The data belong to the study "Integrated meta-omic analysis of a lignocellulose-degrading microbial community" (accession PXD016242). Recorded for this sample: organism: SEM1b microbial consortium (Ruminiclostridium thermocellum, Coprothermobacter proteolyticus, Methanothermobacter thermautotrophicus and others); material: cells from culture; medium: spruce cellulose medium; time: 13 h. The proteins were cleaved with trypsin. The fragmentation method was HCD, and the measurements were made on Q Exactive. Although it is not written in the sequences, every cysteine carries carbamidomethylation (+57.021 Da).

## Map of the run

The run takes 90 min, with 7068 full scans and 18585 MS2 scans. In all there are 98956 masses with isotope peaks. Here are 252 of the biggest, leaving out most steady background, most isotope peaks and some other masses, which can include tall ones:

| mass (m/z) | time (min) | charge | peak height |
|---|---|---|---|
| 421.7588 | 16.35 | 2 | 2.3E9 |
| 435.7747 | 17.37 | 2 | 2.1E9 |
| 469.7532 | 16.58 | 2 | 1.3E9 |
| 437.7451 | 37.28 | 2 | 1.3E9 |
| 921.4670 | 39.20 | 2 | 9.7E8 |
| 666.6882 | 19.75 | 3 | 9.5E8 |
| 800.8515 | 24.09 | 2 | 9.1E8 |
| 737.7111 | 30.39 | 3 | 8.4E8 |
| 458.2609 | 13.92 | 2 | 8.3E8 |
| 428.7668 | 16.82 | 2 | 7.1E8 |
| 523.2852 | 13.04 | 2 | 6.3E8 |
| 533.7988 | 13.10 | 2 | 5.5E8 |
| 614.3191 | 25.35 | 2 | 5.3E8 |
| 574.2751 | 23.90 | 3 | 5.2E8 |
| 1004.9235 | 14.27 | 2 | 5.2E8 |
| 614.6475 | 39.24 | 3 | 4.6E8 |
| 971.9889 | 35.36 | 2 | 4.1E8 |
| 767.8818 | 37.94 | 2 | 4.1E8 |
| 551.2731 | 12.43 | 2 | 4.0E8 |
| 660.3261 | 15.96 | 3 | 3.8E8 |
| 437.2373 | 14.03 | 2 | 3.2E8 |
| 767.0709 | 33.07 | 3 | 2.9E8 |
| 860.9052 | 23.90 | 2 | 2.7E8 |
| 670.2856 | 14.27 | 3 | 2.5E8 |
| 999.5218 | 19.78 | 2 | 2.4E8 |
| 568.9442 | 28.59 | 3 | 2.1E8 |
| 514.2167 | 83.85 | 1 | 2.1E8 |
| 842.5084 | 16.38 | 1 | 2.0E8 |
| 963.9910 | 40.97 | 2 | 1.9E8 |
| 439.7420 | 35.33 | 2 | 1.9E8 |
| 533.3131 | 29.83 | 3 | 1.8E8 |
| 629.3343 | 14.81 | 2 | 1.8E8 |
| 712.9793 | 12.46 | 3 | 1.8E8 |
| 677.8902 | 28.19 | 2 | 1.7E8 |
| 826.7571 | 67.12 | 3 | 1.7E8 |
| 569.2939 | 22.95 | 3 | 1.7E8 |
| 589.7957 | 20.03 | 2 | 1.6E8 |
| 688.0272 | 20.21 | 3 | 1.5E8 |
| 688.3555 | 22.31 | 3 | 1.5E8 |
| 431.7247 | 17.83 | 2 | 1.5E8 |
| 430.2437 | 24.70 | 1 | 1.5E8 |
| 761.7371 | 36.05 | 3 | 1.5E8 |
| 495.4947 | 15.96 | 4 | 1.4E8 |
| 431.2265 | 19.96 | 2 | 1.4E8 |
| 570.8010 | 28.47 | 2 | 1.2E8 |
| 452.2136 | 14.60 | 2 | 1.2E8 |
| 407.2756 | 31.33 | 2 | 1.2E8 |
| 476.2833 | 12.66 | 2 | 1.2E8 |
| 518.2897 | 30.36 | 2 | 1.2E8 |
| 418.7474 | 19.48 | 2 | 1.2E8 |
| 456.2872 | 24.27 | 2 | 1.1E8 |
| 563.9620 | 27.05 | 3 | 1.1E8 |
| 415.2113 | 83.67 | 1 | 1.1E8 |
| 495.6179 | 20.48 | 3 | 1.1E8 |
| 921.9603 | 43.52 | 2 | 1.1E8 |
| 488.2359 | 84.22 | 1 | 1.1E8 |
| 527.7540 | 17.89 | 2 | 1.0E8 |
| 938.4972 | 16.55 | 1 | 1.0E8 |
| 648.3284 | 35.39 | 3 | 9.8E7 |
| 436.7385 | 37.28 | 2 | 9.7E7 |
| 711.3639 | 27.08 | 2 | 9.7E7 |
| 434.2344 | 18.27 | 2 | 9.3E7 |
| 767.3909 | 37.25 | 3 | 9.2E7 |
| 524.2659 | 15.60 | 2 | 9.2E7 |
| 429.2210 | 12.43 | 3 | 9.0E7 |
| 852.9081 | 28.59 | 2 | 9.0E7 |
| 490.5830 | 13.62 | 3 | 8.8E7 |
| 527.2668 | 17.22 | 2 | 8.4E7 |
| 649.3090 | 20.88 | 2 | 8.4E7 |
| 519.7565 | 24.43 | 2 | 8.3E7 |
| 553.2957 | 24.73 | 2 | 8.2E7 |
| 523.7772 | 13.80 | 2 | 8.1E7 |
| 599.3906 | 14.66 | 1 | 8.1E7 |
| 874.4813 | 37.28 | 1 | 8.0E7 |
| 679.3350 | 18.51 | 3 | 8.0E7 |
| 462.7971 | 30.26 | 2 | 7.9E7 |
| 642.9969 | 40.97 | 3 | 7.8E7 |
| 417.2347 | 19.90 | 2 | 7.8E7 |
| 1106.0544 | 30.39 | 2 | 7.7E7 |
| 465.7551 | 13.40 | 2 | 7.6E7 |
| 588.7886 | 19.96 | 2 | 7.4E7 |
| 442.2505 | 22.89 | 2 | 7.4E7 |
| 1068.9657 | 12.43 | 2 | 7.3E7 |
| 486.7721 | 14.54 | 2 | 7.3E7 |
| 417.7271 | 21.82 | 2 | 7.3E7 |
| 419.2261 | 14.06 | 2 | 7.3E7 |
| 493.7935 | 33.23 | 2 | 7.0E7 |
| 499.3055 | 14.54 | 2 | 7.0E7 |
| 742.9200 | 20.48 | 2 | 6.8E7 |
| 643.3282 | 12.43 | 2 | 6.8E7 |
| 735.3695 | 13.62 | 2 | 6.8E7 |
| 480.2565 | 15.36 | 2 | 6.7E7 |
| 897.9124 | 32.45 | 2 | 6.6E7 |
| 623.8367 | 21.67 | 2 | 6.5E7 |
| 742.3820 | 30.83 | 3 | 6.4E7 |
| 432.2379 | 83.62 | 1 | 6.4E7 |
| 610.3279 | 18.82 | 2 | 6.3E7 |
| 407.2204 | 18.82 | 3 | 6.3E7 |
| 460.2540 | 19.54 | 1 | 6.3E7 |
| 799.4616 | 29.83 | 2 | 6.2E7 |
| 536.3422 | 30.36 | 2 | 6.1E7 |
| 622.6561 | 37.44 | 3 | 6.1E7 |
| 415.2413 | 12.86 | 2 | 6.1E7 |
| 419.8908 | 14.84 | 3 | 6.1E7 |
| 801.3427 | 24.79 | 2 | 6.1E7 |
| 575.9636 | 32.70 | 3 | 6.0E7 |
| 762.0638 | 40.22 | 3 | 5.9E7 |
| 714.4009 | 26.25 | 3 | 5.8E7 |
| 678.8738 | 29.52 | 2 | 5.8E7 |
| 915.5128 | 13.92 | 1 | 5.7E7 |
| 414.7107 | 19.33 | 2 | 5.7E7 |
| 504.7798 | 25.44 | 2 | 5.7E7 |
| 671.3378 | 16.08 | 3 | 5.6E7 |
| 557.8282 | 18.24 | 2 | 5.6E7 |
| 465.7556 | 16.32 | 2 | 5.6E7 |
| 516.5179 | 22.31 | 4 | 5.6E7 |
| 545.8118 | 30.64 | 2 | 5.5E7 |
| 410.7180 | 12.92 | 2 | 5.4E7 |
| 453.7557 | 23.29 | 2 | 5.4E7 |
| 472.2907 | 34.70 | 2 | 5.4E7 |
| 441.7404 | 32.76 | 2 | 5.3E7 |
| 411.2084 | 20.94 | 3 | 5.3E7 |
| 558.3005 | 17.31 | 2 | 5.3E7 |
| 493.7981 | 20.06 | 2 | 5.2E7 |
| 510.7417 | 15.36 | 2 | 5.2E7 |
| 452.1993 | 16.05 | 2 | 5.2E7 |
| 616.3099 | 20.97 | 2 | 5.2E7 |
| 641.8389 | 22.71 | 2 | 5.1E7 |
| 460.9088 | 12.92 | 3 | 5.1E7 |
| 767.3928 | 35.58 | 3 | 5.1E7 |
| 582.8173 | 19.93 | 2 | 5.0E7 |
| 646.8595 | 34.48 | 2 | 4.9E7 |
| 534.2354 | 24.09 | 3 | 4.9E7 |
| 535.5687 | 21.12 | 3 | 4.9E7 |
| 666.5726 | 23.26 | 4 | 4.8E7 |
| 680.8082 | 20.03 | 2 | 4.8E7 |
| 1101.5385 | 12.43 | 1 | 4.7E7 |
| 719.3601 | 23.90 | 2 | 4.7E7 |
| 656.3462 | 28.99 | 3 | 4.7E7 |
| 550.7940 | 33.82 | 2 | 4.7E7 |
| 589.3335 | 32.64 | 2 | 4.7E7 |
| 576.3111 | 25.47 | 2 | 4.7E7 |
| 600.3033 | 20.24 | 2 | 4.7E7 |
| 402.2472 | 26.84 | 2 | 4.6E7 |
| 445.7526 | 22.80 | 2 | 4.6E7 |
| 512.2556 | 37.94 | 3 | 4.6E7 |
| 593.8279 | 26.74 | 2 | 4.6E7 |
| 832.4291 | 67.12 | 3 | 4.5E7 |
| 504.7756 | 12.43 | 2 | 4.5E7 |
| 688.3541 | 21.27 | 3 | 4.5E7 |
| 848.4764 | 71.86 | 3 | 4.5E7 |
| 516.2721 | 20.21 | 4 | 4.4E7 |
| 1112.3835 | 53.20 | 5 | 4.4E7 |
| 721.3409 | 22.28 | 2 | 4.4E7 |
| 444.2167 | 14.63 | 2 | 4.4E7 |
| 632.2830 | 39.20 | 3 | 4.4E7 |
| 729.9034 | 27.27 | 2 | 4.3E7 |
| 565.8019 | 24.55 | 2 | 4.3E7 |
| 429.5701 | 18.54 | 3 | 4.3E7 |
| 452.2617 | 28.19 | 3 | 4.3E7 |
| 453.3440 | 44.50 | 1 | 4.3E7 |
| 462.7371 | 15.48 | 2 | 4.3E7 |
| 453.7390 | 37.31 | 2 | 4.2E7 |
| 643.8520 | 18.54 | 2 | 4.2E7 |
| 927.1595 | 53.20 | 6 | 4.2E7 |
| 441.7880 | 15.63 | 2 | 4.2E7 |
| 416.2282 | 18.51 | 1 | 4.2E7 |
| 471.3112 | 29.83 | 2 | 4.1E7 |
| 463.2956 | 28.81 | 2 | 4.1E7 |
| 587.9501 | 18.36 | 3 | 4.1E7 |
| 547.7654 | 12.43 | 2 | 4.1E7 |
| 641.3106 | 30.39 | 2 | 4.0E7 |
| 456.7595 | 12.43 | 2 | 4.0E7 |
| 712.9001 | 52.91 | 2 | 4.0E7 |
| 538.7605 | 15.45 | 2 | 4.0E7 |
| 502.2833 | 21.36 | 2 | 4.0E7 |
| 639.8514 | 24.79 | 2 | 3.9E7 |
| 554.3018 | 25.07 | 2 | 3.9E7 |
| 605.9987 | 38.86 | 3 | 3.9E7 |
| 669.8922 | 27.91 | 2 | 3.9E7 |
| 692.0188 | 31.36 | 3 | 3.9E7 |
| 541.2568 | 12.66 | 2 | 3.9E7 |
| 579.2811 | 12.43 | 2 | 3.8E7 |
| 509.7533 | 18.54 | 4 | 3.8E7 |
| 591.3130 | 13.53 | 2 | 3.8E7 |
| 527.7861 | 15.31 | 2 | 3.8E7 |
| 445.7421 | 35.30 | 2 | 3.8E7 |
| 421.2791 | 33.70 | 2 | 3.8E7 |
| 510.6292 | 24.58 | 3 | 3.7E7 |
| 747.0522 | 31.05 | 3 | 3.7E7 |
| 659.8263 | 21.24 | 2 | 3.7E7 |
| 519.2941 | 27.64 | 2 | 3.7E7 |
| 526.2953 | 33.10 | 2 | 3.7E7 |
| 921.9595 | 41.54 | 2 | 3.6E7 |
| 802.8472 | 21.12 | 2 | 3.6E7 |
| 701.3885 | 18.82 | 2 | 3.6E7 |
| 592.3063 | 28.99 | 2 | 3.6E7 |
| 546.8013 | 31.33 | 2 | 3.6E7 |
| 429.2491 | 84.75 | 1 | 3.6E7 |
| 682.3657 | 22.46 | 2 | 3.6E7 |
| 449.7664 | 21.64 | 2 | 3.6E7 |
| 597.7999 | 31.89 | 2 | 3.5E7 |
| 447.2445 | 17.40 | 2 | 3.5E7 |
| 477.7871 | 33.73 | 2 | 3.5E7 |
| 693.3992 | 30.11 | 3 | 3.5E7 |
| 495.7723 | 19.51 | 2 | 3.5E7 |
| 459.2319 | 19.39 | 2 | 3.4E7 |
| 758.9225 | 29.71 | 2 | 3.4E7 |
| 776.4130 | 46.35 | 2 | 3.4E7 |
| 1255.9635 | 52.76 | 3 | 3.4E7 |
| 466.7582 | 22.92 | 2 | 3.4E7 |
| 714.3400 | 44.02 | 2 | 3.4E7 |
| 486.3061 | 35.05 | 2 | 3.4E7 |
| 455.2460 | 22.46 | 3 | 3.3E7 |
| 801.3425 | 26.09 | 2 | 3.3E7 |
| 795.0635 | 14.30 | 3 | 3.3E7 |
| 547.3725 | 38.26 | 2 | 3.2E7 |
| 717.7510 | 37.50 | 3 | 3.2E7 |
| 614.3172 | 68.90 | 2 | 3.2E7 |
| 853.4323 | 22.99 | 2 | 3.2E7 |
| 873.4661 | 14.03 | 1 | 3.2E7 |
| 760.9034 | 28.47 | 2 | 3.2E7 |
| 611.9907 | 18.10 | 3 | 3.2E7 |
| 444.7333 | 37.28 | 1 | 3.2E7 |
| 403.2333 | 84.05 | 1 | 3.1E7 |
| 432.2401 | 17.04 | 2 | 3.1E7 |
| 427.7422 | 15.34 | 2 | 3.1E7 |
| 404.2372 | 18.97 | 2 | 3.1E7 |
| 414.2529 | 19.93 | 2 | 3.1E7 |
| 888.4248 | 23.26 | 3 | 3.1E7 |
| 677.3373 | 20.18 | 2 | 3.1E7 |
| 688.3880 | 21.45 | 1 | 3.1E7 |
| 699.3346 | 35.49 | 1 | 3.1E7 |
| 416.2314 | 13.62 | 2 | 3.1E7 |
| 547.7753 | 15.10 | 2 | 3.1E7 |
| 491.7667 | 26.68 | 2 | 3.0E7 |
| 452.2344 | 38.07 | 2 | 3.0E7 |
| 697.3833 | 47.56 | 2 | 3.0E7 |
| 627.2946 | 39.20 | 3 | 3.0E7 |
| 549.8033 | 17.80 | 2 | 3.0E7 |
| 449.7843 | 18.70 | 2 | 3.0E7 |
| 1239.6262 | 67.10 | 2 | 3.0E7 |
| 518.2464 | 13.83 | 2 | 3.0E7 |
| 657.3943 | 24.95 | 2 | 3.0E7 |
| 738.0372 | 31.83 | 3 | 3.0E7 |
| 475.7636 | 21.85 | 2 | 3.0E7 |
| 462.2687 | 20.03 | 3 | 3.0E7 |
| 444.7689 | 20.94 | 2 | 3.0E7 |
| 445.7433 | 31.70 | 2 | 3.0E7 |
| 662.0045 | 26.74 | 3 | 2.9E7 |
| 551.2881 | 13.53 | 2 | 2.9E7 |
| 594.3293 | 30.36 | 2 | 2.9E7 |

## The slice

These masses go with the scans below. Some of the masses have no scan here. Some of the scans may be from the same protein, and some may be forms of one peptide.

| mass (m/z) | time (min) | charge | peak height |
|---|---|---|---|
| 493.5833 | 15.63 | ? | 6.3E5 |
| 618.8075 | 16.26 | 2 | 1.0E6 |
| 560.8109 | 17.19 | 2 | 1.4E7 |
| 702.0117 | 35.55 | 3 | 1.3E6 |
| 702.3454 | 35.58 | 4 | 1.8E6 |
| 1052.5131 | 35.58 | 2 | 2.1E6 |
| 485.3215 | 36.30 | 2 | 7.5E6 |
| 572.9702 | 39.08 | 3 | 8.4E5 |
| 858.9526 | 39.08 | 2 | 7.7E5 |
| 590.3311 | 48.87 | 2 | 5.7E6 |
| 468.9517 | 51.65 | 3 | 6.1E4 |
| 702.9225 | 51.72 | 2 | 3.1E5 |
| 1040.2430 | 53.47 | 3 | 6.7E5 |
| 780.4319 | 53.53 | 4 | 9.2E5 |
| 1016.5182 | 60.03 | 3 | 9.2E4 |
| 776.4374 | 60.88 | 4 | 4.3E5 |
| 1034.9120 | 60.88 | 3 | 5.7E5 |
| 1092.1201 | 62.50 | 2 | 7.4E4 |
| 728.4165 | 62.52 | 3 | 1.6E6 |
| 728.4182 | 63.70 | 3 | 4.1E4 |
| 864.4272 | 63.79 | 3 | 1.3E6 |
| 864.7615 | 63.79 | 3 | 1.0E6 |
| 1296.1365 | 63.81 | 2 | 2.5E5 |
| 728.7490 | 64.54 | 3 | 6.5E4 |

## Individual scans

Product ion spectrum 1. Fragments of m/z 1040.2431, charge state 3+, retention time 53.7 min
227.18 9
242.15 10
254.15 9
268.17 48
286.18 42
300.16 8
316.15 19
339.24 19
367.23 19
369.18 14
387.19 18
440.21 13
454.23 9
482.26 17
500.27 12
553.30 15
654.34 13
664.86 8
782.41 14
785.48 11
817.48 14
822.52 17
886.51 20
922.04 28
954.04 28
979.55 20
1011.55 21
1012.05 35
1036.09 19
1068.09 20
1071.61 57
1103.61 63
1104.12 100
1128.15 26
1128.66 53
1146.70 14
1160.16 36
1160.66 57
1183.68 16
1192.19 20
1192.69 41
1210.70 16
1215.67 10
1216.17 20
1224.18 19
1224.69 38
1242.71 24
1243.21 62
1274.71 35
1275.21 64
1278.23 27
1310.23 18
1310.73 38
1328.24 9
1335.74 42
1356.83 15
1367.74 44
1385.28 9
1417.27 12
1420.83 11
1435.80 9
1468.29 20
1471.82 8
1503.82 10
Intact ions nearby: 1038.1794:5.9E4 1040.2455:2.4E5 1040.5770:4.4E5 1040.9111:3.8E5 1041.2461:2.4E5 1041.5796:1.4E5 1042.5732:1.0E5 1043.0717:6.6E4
Marked peaks:
242.15 internal GAL
268.17 b3-H2O
286.18 b3
300.16 internal ALD
316.15 internal TVD
367.23 b4-H2O
387.19 internal ATVD
482.26 b5-H2O
500.27 b5
553.30 b6-H2O
654.34 b7-H2O
782.41 b8-H2O
785.48 y15-CH4SO^2
817.48 y15^2
822.52 y8-CH4SO
886.51 y8
922.04 y17-CH4SO^2
954.04 y17^2
979.55 y18-CH4SO^2
1011.55 y18^2
1012.05 y18^2 iso1
1036.09 y19-CH4SO^2
1068.09 y19^2
1071.61 y20-CH4SO^2
1103.61 y20^2
1104.12 y20^2 iso1
1128.15 y21-CH4SO^2
1128.66 y21-CH4SO^2 iso1
1146.70 y11-CH4SO
1160.16 y21^2
1160.66 y21^2 iso1
1192.19 y22-CH4SO^2
1192.69 y22-CH4SO^2 iso1
1210.70 y11
1215.67 y22-NH3^2
1216.17 y22-NH3^2 iso1
1224.18 y22^2
1224.69 y22^2 iso1
1242.71 y23-CH4SO^2
1243.21 y23-CH4SO^2 iso1
1274.71 y23^2
1275.21 y23^2 iso1
1278.23 y24-CH4SO^2
1310.23 y24^2
1310.73 y24^2 iso1
1335.74 y25-CH4SO^2
1356.83 y13-CH4SO
1367.74 y25^2
1385.28 y26-CH4SO^2
1417.27 y26^2
1420.83 y13
Interpretation: IATVDATQIALDCIGRPIPNIPIM[Oxidation]GALIR, 99%

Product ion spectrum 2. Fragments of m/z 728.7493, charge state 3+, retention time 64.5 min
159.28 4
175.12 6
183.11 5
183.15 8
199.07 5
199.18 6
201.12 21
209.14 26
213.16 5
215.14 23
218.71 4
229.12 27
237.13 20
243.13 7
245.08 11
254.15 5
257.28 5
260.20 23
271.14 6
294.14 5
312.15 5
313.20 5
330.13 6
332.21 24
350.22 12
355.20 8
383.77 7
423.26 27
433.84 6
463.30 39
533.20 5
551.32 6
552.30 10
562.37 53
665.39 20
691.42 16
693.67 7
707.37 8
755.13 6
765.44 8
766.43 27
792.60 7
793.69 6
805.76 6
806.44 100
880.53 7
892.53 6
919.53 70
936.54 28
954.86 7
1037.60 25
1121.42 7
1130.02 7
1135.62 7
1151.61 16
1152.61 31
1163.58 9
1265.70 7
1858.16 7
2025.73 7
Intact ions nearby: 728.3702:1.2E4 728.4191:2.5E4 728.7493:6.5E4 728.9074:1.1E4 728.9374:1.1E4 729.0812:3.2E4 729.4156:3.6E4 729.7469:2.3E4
Marked peaks:
201.12 internal VE-CO
209.14 a2
213.16 internal VL
215.14 internal LT
229.12 internal VE
237.13 b2
243.13 internal LQ[Deamidated]
245.08 internal ED
260.20 y2
332.21 b3-H2O
350.22 b3
423.26 y3
463.30 b4
552.30 y4
562.37 b5
665.39 y5
691.42 b6
766.43 y6
806.44 b7
919.53 b8
936.54 y8
1037.60 y9
1152.61 y10
1265.70 y11
Interpretation: HVLIVEDLIDTGLTLQ[Deamidated]YLK, 95%

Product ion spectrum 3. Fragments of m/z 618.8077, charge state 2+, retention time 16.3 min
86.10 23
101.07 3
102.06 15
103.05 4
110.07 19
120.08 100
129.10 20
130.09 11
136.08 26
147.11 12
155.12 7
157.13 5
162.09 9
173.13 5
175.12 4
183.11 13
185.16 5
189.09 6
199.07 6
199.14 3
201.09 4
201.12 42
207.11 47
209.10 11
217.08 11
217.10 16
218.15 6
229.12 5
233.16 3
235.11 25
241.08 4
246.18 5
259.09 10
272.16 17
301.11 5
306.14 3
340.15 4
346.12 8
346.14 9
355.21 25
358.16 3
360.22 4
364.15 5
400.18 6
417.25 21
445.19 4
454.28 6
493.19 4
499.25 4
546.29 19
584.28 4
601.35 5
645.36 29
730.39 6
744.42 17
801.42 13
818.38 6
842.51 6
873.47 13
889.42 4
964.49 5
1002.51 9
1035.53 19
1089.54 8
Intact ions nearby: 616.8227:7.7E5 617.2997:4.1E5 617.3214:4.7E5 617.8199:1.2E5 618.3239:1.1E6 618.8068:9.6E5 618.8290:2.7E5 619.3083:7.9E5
Marked peaks:
102.06 immonium E
120.08 immonium F
129.10 y1-H2O
130.09 y1-NH3
147.11 y1
189.09 internal SE-CO
199.07 internal SE-H2O
199.14 internal VV
201.12 internal Q[Deamidated]V-CO
207.11 a2
217.08 internal SE
217.10 b2-H2O
229.12 internal Q[Deamidated]V
235.11 b2
241.08 internal EQ[Deamidated]-H2O
246.18 y2
259.09 internal EQ[Deamidated]
301.11 internal EGN
340.15 internal EQ[Deamidated]V-H2O
346.12 internal SEQ[Deamidated]
346.14 b3-H2O
358.16 internal EQ[Deamidated]V
360.22 y3
364.15 b3
400.18 internal VEGN
417.25 y4
445.19 internal SEQ[Deamidated]V
493.19 b4
546.29 y5
645.36 y6
744.42 y7
873.47 y8
1002.51 y9
1089.54 y10
Interpretation: FSEQ[Deamidated]VVEGNVK, 99%

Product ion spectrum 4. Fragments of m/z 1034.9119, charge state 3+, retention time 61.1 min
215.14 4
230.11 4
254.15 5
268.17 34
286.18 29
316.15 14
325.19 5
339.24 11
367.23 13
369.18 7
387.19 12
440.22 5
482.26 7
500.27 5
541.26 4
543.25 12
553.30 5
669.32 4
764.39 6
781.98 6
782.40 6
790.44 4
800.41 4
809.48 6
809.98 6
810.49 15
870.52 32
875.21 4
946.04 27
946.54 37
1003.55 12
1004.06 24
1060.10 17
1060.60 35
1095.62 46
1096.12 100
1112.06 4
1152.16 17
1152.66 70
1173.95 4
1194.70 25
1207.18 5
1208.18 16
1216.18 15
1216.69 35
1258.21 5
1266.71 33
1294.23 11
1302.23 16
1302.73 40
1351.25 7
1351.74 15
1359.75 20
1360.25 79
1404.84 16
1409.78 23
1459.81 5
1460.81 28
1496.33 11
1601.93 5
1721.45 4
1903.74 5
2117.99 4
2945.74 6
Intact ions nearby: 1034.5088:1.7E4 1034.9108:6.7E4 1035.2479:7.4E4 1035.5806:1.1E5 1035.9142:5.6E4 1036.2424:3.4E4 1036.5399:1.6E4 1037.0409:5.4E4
Compared with scan 1, this peptide measures about 15.99 Da lighter. Recurring here: scan 1's b3 and b5. Moved by the same mass, divided by the ion's charge: scan 1's y8 to 870.52, y11 to 1194.70, y13 to 1404.84, y15^2 to 809.48, y17^2 to 946.04.
Marked peaks:
268.17 b3-H2O
286.18 b3
316.15 internal TVD
325.19 internal IPN
367.23 b4-H2O
387.19 internal ATVD
482.26 b5-H2O
500.27 b5
553.30 b6-H2O
782.40 b8-H2O
800.41 b8
809.48 y15^2
809.98 y15^2 iso1
870.52 y8
946.04 y17^2
946.54 y17^2 iso1
1003.55 b19^2
1004.06 b19^2 iso1
1060.10 y19^2
1060.60 y19^2 iso1
1095.62 y20^2
1096.12 y20^2 iso1
1152.16 y21^2
1194.70 y11
1207.18 y22-H2O^2
1216.18 y22^2
1216.69 y22^2 iso1
1258.21 y23-NH3^2
1266.71 y23^2
1302.23 y24^2
1302.73 y24^2 iso1
1351.25 y25-NH3^2
1351.74 b26^2
1359.75 y25^2
1404.84 y13
1459.81 y27^2
Interpretation: IATVDATQIALDCIGRPIPNIPIMGALIR, 99%

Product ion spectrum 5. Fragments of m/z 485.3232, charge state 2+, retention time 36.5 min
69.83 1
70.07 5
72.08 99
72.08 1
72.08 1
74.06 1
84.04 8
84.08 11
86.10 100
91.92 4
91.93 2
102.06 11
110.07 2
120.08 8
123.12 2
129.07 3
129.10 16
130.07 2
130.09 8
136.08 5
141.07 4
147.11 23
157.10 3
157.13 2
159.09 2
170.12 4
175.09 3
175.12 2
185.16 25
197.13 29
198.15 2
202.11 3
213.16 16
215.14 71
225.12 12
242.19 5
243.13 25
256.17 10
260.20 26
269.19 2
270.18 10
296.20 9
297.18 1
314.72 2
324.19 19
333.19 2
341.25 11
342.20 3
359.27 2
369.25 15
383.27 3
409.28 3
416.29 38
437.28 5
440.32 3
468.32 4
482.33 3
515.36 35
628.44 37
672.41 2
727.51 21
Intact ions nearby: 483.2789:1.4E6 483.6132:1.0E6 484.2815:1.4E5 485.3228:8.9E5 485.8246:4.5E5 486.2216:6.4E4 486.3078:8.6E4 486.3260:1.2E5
Marked peaks:
72.08 immonium V
84.04 immonium E-H2O
84.08 immonium K-NH3
86.10 immonium L/I
102.06 a1
129.10 y1-H2O
130.09 y1-NH3
147.11 y1
157.10 internal VG
185.16 internal LV-CO
213.16 internal LV
215.14 a2
225.12 b2-H2O
242.19 y2-H2O
243.13 b2
256.17 internal VGV
260.20 y2
270.18 internal LVG
314.72 y6^2
324.19 b3-H2O
341.25 y3-H2O
342.20 b3
359.27 y3
369.25 internal VLVG
416.29 y4
437.28 b4-H2O
515.36 y5
628.44 y6
727.51 y7
Interpretation: ELVLVGVLK, 99%

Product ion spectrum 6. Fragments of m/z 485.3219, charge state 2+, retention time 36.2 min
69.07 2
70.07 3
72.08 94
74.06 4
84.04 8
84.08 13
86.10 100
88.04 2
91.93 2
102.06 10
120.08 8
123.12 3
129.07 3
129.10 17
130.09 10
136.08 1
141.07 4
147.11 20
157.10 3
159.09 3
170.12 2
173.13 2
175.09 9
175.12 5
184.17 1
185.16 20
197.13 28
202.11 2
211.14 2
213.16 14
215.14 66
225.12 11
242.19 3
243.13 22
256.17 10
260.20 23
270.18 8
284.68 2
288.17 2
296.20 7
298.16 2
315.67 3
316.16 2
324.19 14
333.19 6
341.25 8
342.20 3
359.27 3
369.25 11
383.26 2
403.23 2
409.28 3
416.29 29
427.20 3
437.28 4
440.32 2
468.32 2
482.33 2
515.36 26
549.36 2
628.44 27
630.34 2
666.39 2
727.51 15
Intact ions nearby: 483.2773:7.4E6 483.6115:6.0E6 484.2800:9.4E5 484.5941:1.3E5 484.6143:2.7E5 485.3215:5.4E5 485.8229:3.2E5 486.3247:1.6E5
Same precursor as scan 5 and at about the same time. Shared peaks include that scan's b3, y1, y2, y3, y4, y5, y6 and y7.
Marked peaks:
72.08 immonium V
84.04 immonium E-H2O
84.08 immonium K-NH3
86.10 immonium L/I
102.06 a1
129.10 y1-H2O
130.09 y1-NH3
147.11 y1
157.10 internal VG
185.16 internal LV-CO
213.16 internal LV
215.14 a2
225.12 b2-H2O
242.19 y2-H2O
243.13 b2
256.17 internal VGV
260.20 y2
270.18 internal LVG
324.19 b3-H2O
341.25 y3-H2O
342.20 b3
359.27 y3
369.25 internal VLVG
416.29 y4
437.28 b4-H2O
515.36 y5
628.44 y6
727.51 y7
Interpretation: ELVLVGVLK, 99%

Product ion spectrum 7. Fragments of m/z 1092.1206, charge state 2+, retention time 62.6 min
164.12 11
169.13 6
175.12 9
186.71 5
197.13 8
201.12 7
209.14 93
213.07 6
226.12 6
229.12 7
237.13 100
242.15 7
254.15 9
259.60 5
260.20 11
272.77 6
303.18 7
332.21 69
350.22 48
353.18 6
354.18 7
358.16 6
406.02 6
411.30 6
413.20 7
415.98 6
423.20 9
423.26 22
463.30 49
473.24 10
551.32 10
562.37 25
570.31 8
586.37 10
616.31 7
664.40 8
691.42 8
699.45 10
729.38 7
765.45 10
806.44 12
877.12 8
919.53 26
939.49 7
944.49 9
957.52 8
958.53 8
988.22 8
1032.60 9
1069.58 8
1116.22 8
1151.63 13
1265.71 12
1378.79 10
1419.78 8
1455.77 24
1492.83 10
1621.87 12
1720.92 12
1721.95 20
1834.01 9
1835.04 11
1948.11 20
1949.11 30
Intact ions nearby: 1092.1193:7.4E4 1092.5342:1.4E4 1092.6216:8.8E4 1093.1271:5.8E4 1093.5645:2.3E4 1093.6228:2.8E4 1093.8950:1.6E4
Relative to scan 2, this peptide measures about 1.00 Da lighter. Shared peaks include that scan's b3, b4, b5, b6, b7, b8, y2 and y3. Shifted by that mass: that scan's y5 to 664.40, y6 to 765.45, y10 to 1151.63.
Marked peaks:
201.12 internal VE-CO
209.14 a2
229.12 internal VE
237.13 b2
242.15 internal LQ
260.20 y2
332.21 b3-H2O
350.22 b3
358.16 internal EDL
423.26 y3
463.30 b4
551.32 y4
562.37 b5
664.40 y5
691.42 b6
765.45 y6
806.44 b7
919.53 b8
1032.60 b9
1151.63 y10
1492.83 y13
1621.87 y14
1834.01 y16
Interpretation: HVLIVEDLIDTGLTLQYLK, 99%

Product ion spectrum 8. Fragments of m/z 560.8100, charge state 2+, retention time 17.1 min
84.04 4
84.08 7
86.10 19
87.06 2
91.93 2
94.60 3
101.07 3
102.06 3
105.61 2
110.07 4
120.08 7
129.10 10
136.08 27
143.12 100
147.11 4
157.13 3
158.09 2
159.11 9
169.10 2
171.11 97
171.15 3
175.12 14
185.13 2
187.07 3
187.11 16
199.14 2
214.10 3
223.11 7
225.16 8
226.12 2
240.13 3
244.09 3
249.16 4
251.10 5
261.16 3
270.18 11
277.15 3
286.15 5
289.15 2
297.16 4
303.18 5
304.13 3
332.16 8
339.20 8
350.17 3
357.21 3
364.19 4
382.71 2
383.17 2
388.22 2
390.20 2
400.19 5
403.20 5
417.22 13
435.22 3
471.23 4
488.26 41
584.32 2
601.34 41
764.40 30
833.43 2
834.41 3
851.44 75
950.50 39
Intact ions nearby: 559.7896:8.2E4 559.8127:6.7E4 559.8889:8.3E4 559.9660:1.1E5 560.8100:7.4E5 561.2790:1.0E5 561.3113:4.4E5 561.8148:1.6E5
Marked peaks: no assignments
Interpretation: no peptide assigned

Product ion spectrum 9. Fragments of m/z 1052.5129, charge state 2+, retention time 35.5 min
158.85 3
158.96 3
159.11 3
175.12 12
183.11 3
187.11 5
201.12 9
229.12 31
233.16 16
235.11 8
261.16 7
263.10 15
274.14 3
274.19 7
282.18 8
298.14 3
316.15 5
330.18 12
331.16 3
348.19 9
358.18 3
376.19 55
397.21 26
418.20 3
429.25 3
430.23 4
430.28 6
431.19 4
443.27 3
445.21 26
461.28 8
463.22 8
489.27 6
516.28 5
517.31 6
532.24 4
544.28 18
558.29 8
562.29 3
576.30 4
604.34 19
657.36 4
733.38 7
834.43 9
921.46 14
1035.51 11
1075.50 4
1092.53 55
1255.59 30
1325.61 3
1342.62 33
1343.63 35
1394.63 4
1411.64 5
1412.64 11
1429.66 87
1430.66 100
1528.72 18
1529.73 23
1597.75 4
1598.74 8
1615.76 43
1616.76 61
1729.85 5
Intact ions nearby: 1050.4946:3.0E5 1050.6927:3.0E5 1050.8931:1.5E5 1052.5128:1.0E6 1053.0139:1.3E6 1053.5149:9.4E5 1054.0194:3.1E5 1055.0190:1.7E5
Marked peaks:
159.11 internal SV-CO
175.12 y1
187.11 internal SV
201.12 a2
229.12 b2
233.16 internal FI-CO
235.11 internal DF-CO
261.16 internal FI
263.10 internal DF
274.14 internal SVS
274.19 y2
348.19 a3
358.18 b3-H2O
376.19 b3
430.28 y4
461.28 a4
463.22 internal DFIS
489.27 b4
517.31 y5
558.29 b5-H2O
576.30 b5
604.34 y6
657.36 b6-H2O
733.38 y7
834.43 y8
921.46 y9
1035.51 y10
1075.50 y11-NH3
1092.53 y11
1255.59 y12
1325.61 y13-NH3
1342.62 y13
1343.63 y13 iso1
1411.64 y14-H2O
1412.64 y14-NH3
1429.66 y14
1430.66 y14 iso1
1528.72 y15
1529.73 y15 iso1
1597.75 y16-H2O
1598.74 y16-NH3
1615.76 y16
1616.76 y16 iso1
Interpretation: IDFISVSSYGNSTESSGVVR, 99%

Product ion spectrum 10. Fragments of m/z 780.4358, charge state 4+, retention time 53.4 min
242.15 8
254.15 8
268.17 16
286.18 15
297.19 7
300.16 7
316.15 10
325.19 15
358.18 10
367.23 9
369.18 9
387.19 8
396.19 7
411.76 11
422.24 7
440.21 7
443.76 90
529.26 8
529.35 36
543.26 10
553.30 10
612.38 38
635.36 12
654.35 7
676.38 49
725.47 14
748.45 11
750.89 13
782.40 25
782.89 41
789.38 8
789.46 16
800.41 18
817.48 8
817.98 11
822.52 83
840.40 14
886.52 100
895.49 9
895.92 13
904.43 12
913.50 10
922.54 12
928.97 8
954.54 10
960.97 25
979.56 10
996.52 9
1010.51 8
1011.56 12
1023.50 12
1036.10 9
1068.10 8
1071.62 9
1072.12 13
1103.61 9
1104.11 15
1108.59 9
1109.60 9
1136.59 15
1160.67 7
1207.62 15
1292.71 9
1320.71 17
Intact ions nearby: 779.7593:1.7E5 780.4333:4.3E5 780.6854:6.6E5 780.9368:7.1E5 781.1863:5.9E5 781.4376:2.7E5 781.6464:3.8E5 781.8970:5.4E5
Same neutral mass as scan 1, at another charge and at about the same time. The peaks in common include that scan's b3, y8, y15^2, y18^2, y19^2 and y20^2.
Marked peaks:
242.15 internal QI
268.17 b3-H2O
286.18 b3
300.16 internal ALD
316.15 internal TVD
325.19 internal IPN
358.18 internal PIM[Oxidation]
367.23 b4-H2O
387.19 internal ATVD
411.76 y8-CH4SO^2
422.24 internal PIPN
443.76 y8^2
529.35 y5
553.30 b6-H2O
612.38 y6-CH4SO
654.35 b7-H2O
676.38 y6
725.47 y7-CH4SO
782.40 b8-H2O
789.46 y7
800.41 b8
817.48 y15^2
817.98 y15^2 iso1
822.52 y8-CH4SO
886.52 y8
895.49 b9-H2O
913.50 b9
979.56 y18-CH4SO^2
1011.56 y18^2
1036.10 y19-CH4SO^2
1068.10 y19^2
1071.62 y20-CH4SO^2
1072.12 y20-CH4SO^2 iso1
1103.61 y20^2
1104.11 y20^2 iso1
1108.59 b21-NH3^2
Interpretation: IATVDATQIALDCIGRPIPNIPIM[Oxidation]GALIR, 90%

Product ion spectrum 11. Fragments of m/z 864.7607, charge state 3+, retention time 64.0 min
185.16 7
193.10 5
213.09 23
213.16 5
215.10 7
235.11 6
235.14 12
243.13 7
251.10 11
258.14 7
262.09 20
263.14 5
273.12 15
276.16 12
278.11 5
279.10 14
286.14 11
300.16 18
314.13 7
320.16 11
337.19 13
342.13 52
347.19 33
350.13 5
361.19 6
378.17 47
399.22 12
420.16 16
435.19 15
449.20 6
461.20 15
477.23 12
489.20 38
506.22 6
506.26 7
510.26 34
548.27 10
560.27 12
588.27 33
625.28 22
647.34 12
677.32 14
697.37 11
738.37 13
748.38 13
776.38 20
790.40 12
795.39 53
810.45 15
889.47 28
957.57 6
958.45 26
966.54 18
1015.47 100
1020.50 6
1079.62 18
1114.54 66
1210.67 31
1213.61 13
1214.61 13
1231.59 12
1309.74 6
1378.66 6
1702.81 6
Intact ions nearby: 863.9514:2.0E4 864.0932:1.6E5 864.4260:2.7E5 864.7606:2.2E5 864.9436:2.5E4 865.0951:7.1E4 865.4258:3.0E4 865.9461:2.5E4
Marked peaks:
213.09 internal PD
215.10 b2
235.11 internal YA
235.14 internal YV-CO
243.13 internal IE
251.10 internal DY-CO
258.14 y2-H2O
263.14 internal YV
276.16 y2
278.11 internal GYG
279.10 internal DY
286.14 internal GLD
300.16 internal GIE
320.16 internal YVG
342.13 internal PDE
347.19 y3
350.13 internal DYA
378.17 b3
399.22 internal VGIE
435.19 internal DYVG
449.20 internal YGLD
477.23 b4
489.20 internal PDEF
510.26 y4
588.27 internal PDEFV
625.28 y5
647.34 b6
738.37 y6
776.38 b7
795.39 y7
889.47 b8
958.45 y8
1015.47 y9
1020.50 y18-NH3^2
1114.54 y10
1213.61 y11
1214.61 y11 iso1
Interpretation: VDYVGIEIPDEFVVGYGLDYAEK with an M+2 precursor, 99%

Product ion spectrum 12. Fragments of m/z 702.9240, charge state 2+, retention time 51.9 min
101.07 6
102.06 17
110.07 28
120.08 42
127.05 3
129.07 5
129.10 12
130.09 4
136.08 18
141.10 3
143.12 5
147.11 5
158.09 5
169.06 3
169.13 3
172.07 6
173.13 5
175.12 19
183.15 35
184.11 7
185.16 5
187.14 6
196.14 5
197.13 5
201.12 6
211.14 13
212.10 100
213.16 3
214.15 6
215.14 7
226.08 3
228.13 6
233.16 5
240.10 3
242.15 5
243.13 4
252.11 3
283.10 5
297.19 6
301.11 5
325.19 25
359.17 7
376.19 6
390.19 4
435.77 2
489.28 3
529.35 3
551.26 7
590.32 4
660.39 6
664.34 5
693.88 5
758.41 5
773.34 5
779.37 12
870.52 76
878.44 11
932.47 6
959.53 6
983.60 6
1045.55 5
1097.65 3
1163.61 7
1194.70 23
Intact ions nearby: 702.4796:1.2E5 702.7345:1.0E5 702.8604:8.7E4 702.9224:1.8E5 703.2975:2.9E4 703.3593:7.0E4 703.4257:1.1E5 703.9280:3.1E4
Marked peaks:
158.09 y1-NH3
175.12 y1
183.15 a2
211.14 b2
242.15 internal GAL
325.19 internal IPN
435.77 y8^2
529.35 y5
660.39 y6
870.52 y8
983.60 y9
1097.65 y10
1194.70 y11
Interpretation: PIPNIPIMGALIR, 99%

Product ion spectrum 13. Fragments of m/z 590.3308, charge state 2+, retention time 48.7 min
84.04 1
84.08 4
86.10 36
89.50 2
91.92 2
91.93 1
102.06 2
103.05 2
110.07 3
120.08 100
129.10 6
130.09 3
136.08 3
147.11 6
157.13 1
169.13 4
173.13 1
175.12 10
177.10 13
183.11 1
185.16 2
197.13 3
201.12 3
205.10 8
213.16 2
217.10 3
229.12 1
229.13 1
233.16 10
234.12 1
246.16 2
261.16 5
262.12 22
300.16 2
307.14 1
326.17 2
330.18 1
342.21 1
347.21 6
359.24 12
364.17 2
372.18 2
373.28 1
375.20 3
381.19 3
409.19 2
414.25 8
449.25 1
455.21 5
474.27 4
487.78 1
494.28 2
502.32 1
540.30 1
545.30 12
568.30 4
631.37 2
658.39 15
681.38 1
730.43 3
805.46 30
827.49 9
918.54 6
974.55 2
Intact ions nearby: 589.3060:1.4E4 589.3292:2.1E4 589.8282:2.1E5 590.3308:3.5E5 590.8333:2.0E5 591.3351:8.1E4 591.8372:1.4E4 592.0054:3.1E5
Marked peaks:
86.10 immonium L/I
120.08 immonium F
175.12 y1
177.10 internal GF-CO
201.12 internal DL-CO
205.10 internal GF
229.12 internal DL
229.13 y2-NH3
233.16 internal FI-CO
234.12 a3
246.16 y2
261.16 internal FI
262.12 b3
300.16 internal LAD
342.21 y3-NH3
347.21 a4
359.24 y3
375.20 b4
474.27 y4
545.30 y5
658.39 y6
805.46 y7
918.54 y8
Interpretation: GGFIFLADLAR, 99%

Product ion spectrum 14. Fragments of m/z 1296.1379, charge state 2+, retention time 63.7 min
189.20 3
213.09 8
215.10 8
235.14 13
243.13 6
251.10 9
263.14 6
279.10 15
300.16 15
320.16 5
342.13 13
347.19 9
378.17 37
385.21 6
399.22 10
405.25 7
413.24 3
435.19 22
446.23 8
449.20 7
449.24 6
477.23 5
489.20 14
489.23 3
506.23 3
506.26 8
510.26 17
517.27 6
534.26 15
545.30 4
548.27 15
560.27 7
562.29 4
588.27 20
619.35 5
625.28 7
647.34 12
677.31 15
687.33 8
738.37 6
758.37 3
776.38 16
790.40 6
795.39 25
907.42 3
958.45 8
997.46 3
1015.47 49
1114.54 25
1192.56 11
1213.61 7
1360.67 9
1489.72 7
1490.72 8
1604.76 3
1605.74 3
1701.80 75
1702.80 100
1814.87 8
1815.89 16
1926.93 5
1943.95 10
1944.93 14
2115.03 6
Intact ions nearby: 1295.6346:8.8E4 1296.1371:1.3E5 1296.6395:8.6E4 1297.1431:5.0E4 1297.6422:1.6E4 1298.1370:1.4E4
Marked peaks:
213.09 internal PD
215.10 b2
235.14 internal YV-CO
243.13 internal IE
251.10 internal DY-CO
263.14 internal YV
279.10 internal DY
300.16 internal GIE
320.16 internal YVG
342.13 internal PDE
347.19 y3
378.17 b3
399.22 internal VGIE
413.24 internal GIEI
435.19 internal DYVG
449.20 internal YGLD
449.24 a4
477.23 b4
489.20 internal PDEF
506.26 a5
510.26 y4
534.26 b5
588.27 internal PDEFV
619.35 a6
625.28 y5
647.34 b6
687.33 internal PDEFVV
738.37 y6
758.37 b7-H2O
776.38 b7
795.39 y7
958.45 y8
997.46 y9-H2O
1015.47 y9
1114.54 y10
1213.61 y11
1360.67 y12
1489.72 y13
1490.72 y13 iso1
1604.76 y14
1701.80 y15
1702.80 y15 iso1
1814.87 y16
Interpretation: VDYVGIEIPDEFVVGYGLDYAEK with an M+1 precursor, 99%

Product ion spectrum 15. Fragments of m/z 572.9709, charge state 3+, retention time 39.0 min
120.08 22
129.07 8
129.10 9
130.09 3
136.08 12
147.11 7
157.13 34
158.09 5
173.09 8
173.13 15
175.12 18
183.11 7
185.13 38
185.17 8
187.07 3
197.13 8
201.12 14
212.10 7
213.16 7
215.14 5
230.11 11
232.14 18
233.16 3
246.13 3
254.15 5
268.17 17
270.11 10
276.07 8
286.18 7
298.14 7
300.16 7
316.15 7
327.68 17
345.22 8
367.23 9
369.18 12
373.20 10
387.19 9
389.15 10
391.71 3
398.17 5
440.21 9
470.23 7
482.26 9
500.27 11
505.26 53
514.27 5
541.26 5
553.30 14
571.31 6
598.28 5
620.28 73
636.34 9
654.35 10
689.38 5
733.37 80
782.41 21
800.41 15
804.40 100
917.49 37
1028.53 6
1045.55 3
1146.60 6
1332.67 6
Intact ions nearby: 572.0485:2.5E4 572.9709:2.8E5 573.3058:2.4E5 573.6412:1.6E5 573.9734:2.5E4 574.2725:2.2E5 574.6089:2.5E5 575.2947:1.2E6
Against scan 4, the neutral mass is about 1385.82 Da lighter. Shared peaks include scan 4's b3, b5 and b8.
Marked peaks:
157.13 a2
158.09 y1-NH3
173.09 internal AT
173.13 internal TV-CO
175.12 y1
183.11 internal TV-H2O
185.13 b2
187.07 internal DA
201.12 internal TV
212.10 internal TQ-H2O
230.11 internal TQ
232.14 y2
268.17 b3-H2O
276.07 internal DC
286.18 b3
298.14 internal TVD-H2O
300.16 internal ALD
316.15 internal TVD
345.22 y3
367.23 b4-H2O
387.19 internal ATVD
389.15 internal LDC
482.26 b5-H2O
500.27 b5
505.26 y4
514.27 y9-H2O^2
553.30 b6-H2O
571.31 b6
620.28 y5
654.35 b7-H2O
733.37 y6
782.41 b8-H2O
800.41 b8
804.40 y7
917.49 y8
1028.53 y9-NH3
1045.55 y9
1146.60 y10
1332.67 y12
Interpretation: IATVDATQIALDCIGR, 99%

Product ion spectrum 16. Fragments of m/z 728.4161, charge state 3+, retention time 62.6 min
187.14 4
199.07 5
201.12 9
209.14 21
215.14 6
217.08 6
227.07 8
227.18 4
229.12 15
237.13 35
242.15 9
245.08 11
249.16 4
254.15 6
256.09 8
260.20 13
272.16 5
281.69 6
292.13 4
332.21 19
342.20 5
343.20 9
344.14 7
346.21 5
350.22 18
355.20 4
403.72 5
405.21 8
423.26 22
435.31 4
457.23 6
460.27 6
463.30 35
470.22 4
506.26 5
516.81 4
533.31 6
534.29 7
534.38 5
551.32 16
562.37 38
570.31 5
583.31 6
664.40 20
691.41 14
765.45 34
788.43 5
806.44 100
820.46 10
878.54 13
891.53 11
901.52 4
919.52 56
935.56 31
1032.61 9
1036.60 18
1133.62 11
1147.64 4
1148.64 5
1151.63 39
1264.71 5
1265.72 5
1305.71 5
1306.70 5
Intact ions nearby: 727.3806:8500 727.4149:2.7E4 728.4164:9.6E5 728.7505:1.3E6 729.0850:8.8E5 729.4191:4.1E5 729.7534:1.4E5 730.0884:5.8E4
The same neutral mass as scan 7, at another charge and at about the same time. The peaks in common include that scan's b8, b9, y2, y3, y4, y5, y6 and y10.
Marked peaks:
187.14 internal LT-CO
199.07 internal DT-H2O
201.12 internal VE-CO
209.14 a2
215.14 internal LT
217.08 internal DT
227.07 internal ED-H2O
227.18 internal LI
229.12 internal VE
237.13 b2
242.15 internal LQ
245.08 internal ED
254.15 internal TGL-H2O
260.20 y2
272.16 internal TGL
281.69 b5^2
292.13 internal QY
332.21 b3-H2O
342.20 internal IVE
343.20 internal TLQ
344.14 internal VED
346.21 b6^2
350.22 b3
403.72 b7^2
405.21 internal LQY
423.26 y3
435.31 a4
457.23 internal IVED
460.27 b8^2
463.30 b4
506.26 internal TLQY
516.81 b9^2
533.31 y4-H2O
534.29 y4-NH3
534.38 a5
551.32 y4
562.37 b5
664.40 y5
691.41 b6
765.45 y6
788.43 b7-H2O
806.44 b7
878.54 y7
891.53 a8
901.52 b8-H2O
919.52 b8
935.56 y8
1032.61 b9
1036.60 y9
1133.62 y10-H2O
1147.64 b10
1148.64 b10 iso1
1151.63 y10
1264.71 y11
1265.72 y11 iso1
1305.71 b12
Interpretation: HVLIVEDLIDTGLTLQYLK, 99%

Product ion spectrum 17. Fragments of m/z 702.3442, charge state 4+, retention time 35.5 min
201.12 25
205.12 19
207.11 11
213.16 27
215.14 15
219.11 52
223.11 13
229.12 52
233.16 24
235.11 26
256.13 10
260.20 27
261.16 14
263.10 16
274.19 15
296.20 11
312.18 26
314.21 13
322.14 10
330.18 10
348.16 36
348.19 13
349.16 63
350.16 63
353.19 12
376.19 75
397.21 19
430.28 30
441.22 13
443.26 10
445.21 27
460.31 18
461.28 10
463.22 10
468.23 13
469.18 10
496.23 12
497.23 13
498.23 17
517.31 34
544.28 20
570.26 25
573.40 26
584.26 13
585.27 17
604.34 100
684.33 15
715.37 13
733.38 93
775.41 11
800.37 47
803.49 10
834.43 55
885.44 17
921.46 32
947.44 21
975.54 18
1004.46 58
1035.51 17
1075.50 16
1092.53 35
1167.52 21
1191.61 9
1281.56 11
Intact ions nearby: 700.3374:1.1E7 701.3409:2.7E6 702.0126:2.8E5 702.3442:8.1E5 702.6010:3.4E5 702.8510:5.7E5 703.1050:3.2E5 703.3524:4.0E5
Marked peaks:
201.12 a2
229.12 b2
274.19 y2
330.18 internal FIS-H2O
348.19 internal FIS
376.19 internal IDF
430.28 y4
463.22 internal DFIS
517.31 y5
604.34 y6
715.37 y7-H2O
733.38 y7
834.43 y8
921.46 y9
1035.51 y10
1075.50 y11-NH3
1092.53 y11
Interpretation: IDMDVKIDFISVSSYGNSTESSGVVR with an M+1 precursor, 90%

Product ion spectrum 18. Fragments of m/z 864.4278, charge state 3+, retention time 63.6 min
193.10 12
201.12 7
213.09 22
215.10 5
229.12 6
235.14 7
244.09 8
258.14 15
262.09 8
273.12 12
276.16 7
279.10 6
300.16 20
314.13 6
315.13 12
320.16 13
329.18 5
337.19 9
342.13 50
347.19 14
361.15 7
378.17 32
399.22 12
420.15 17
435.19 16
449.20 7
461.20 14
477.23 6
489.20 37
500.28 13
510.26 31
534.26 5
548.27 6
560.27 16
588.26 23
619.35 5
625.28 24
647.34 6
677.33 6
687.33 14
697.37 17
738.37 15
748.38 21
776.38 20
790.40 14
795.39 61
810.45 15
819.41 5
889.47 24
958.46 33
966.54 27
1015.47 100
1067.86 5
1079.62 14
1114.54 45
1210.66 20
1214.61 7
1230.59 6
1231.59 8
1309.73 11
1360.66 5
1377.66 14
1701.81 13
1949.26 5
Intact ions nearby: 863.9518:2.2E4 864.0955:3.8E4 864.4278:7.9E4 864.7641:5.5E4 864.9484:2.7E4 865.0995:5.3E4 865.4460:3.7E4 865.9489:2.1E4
Marked peaks:
201.12 internal LD-CO
213.09 internal PD
215.10 b2
229.12 internal LD
258.14 y2-H2O
276.16 y2
279.10 internal DY
300.16 internal GIE
320.16 internal YVG
329.18 y3-H2O
342.13 internal PDE
347.19 y3
378.17 b3
399.22 internal VGIE
435.19 internal DYVG
449.20 internal YGLD
477.23 b4
489.20 internal PDEF
510.26 y4
534.26 b5
588.26 internal PDEFV
619.35 a6
625.28 y5
647.34 b6
687.33 internal PDEFVV
738.37 y6
776.38 b7
795.39 y7
889.47 b8
958.46 y8
1015.47 y9
1114.54 y10
1230.59 b11
1231.59 b11 iso1
1377.66 b12
1701.81 y15
Interpretation: VDYVGIEIPDEFVVGYGLDYAEK with an M+1 precursor, 99%

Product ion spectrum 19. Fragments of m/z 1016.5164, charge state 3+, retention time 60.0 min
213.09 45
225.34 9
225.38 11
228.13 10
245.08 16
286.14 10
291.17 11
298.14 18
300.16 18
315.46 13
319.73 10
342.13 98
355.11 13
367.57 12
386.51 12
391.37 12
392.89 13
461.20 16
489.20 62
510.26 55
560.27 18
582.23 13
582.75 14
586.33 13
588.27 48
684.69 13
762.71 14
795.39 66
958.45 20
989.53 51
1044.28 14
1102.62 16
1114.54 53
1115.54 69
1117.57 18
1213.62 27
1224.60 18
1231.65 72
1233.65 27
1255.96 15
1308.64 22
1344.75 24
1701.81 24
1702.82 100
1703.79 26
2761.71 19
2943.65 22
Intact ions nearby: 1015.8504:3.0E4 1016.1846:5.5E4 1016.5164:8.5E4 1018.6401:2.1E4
Marked peaks:
286.14 internal GLD
300.16 internal GIE
342.13 internal PDE
489.20 internal PDEF
510.26 y4
588.27 internal PDEFV
795.39 y7
958.45 y8
989.53 b9
1102.62 b10
1114.54 y10
1115.54 y10 iso1
1117.57 b20-NH3^2
1213.62 y11
1231.65 b11
1344.75 b12
1701.81 y15
1702.82 y15 iso1
Interpretation: VDLKVDYVGIEIPDEFVVGYGLDYAEK with an M+2 precursor, 90%

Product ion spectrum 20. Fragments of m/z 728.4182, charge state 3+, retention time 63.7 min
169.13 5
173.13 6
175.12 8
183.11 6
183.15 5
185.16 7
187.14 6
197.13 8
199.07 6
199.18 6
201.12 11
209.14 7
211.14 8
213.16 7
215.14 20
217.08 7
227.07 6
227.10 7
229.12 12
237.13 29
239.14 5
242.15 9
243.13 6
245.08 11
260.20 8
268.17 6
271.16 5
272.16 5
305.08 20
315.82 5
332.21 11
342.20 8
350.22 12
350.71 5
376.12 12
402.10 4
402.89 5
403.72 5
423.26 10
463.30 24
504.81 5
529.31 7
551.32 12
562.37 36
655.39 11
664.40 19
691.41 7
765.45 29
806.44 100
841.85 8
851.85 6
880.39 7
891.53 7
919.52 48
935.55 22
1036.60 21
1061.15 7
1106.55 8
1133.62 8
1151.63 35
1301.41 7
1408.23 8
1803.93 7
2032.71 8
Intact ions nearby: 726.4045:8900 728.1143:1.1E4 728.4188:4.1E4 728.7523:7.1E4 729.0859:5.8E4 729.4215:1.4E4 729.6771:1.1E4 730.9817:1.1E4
The same neutral mass as scan 7, in a different charge state. Recurring here: that scan's b7, b8, y2, y3, y4, y5, y6 and y10.
Marked peaks:
185.16 internal VL-CO
187.14 internal LT-CO
197.13 internal LT-H2O
199.07 internal DT-H2O
201.12 internal VE-CO
209.14 a2
213.16 internal VL
215.14 internal LT
217.08 internal DT
227.07 internal ED-H2O
229.12 internal VE
237.13 b2
242.15 internal LQ
245.08 internal ED
260.20 y2
272.16 internal TGL
332.21 b3-H2O
342.20 internal IVE
350.22 b3
403.72 b7^2
423.26 y3
463.30 b4
551.32 y4
562.37 b5
664.40 y5
691.41 b6
765.45 y6
806.44 b7
891.53 a8
919.52 b8
935.55 y8
1036.60 y9
1133.62 y10-H2O
1151.63 y10
Interpretation: HVLIVEDLIDTGLTLQYLK, 99%

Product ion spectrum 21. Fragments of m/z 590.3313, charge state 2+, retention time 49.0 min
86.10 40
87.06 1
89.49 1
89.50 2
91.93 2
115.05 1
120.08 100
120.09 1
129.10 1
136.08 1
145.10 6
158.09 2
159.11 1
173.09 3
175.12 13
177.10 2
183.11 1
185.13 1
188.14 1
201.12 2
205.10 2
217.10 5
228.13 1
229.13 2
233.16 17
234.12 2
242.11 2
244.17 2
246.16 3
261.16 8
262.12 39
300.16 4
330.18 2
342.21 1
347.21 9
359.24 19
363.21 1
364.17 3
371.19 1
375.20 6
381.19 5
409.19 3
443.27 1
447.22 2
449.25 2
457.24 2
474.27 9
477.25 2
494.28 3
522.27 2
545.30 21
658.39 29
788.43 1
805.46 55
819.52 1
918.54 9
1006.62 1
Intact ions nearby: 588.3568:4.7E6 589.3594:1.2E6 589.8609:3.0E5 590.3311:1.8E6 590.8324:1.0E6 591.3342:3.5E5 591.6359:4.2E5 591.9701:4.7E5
Same precursor as scan 13 and at about the same time. Shared peaks include scan 13's y1, y2, y3, y4, y5, y6, y7 and y8.
Marked peaks:
86.10 immonium L/I
87.06 a2
115.05 b2
120.08 immonium F
158.09 y1-NH3
175.12 y1
177.10 internal GF-CO
185.13 internal LA
205.10 internal GF
229.13 y2-NH3
233.16 internal FI-CO
234.12 a3
246.16 y2
261.16 internal FI
262.12 b3
300.16 internal LAD
342.21 y3-NH3
347.21 a4
359.24 y3
371.19 internal ADLA
375.20 b4
447.22 internal FLAD
457.24 y4-NH3
474.27 y4
494.28 a5
522.27 b5
545.30 y5
658.39 y6
788.43 y7-NH3
805.46 y7
918.54 y8
Interpretation: GGFIFLADLAR, 99%

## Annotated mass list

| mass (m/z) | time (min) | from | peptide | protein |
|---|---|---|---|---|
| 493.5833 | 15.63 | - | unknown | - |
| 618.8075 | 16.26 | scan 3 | FSEQ[Deamidated]VVEGNVK | Pyruvate/ketoisovalerate oxidoreductases common subunit gamma (B5Y9R0) |
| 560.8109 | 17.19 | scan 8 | unknown | - |
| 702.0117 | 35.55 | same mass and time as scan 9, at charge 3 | IDFISVSSYGNSTESSGVVR | hpt |
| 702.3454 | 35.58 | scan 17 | IDMDVKIDFISVSSYGNSTESSGVVR with an M+1 precursor | hpt |
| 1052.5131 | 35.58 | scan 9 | IDFISVSSYGNSTESSGVVR | hpt |
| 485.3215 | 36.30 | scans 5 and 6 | ELVLVGVLK | hpt |
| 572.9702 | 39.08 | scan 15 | IATVDATQIALDCIGR | Pyruvate/ketoisovalerate oxidoreductases common subunit gamma (B5Y9R0) |
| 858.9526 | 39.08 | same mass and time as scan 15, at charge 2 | IATVDATQIALDCIGR | Pyruvate/ketoisovalerate oxidoreductases common subunit gamma (B5Y9R0) |
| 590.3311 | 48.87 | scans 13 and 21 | GGFIFLADLAR | hpt |
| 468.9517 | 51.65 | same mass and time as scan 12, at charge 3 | PIPNIPIMGALIR | Pyruvate/ketoisovalerate oxidoreductases common subunit gamma (B5Y9R0) |
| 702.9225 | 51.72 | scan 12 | PIPNIPIMGALIR | Pyruvate/ketoisovalerate oxidoreductases common subunit gamma (B5Y9R0) |
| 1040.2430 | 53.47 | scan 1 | IATVDATQIALDCIGRPIPNIPIM[Oxidation]GALIR | Pyruvate/ketoisovalerate oxidoreductases common subunit gamma (B5Y9R0) |
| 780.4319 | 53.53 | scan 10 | IATVDATQIALDCIGRPIPNIPIM[Oxidation]GALIR | Pyruvate/ketoisovalerate oxidoreductases common subunit gamma (B5Y9R0) |
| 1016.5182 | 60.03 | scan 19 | VDLKVDYVGIEIPDEFVVGYGLDYAEK with an M+2 precursor | hpt |
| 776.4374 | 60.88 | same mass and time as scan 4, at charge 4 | IATVDATQIALDCIGRPIPNIPIMGALIR | Pyruvate/ketoisovalerate oxidoreductases common subunit gamma (B5Y9R0) |
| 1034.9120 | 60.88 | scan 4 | IATVDATQIALDCIGRPIPNIPIMGALIR | Pyruvate/ketoisovalerate oxidoreductases common subunit gamma (B5Y9R0) |
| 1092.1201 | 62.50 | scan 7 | HVLIVEDLIDTGLTLQYLK | hpt |
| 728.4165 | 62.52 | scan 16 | HVLIVEDLIDTGLTLQYLK | hpt |
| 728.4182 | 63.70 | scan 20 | HVLIVEDLIDTGLTLQYLK | hpt |
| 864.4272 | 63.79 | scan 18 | VDYVGIEIPDEFVVGYGLDYAEK with an M+1 precursor | hpt |
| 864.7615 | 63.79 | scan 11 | VDYVGIEIPDEFVVGYGLDYAEK with an M+2 precursor | hpt |
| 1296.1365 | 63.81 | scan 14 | VDYVGIEIPDEFVVGYGLDYAEK with an M+1 precursor | hpt |
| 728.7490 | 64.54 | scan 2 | HVLIVEDLIDTGLTLQ[Deamidated]YLK | hpt |

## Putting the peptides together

- Scans 1, 3, 4, 10, 12 and 15: 4 peptides of Pyruvate/ketoisovalerate oxidoreductases common subunit gamma (COPRO5265_1199, B5Y9R0, Coprothermobacter proteolyticus). These scans cover residues 118-146 and 168-178 of its 190 residues.
- Scans 2, 5, 6, 7, 9, 11, 13, 14, 16, 17, 18, 19, 20 and 21: 7 peptides of Hypoxanthine phosphoribosyltransferase (hpt, L7VSC8, Thermoclostridium stercorarium). These scans cover residues 31-50, 52-77, 90-108 and 133-159 of its 172 residues.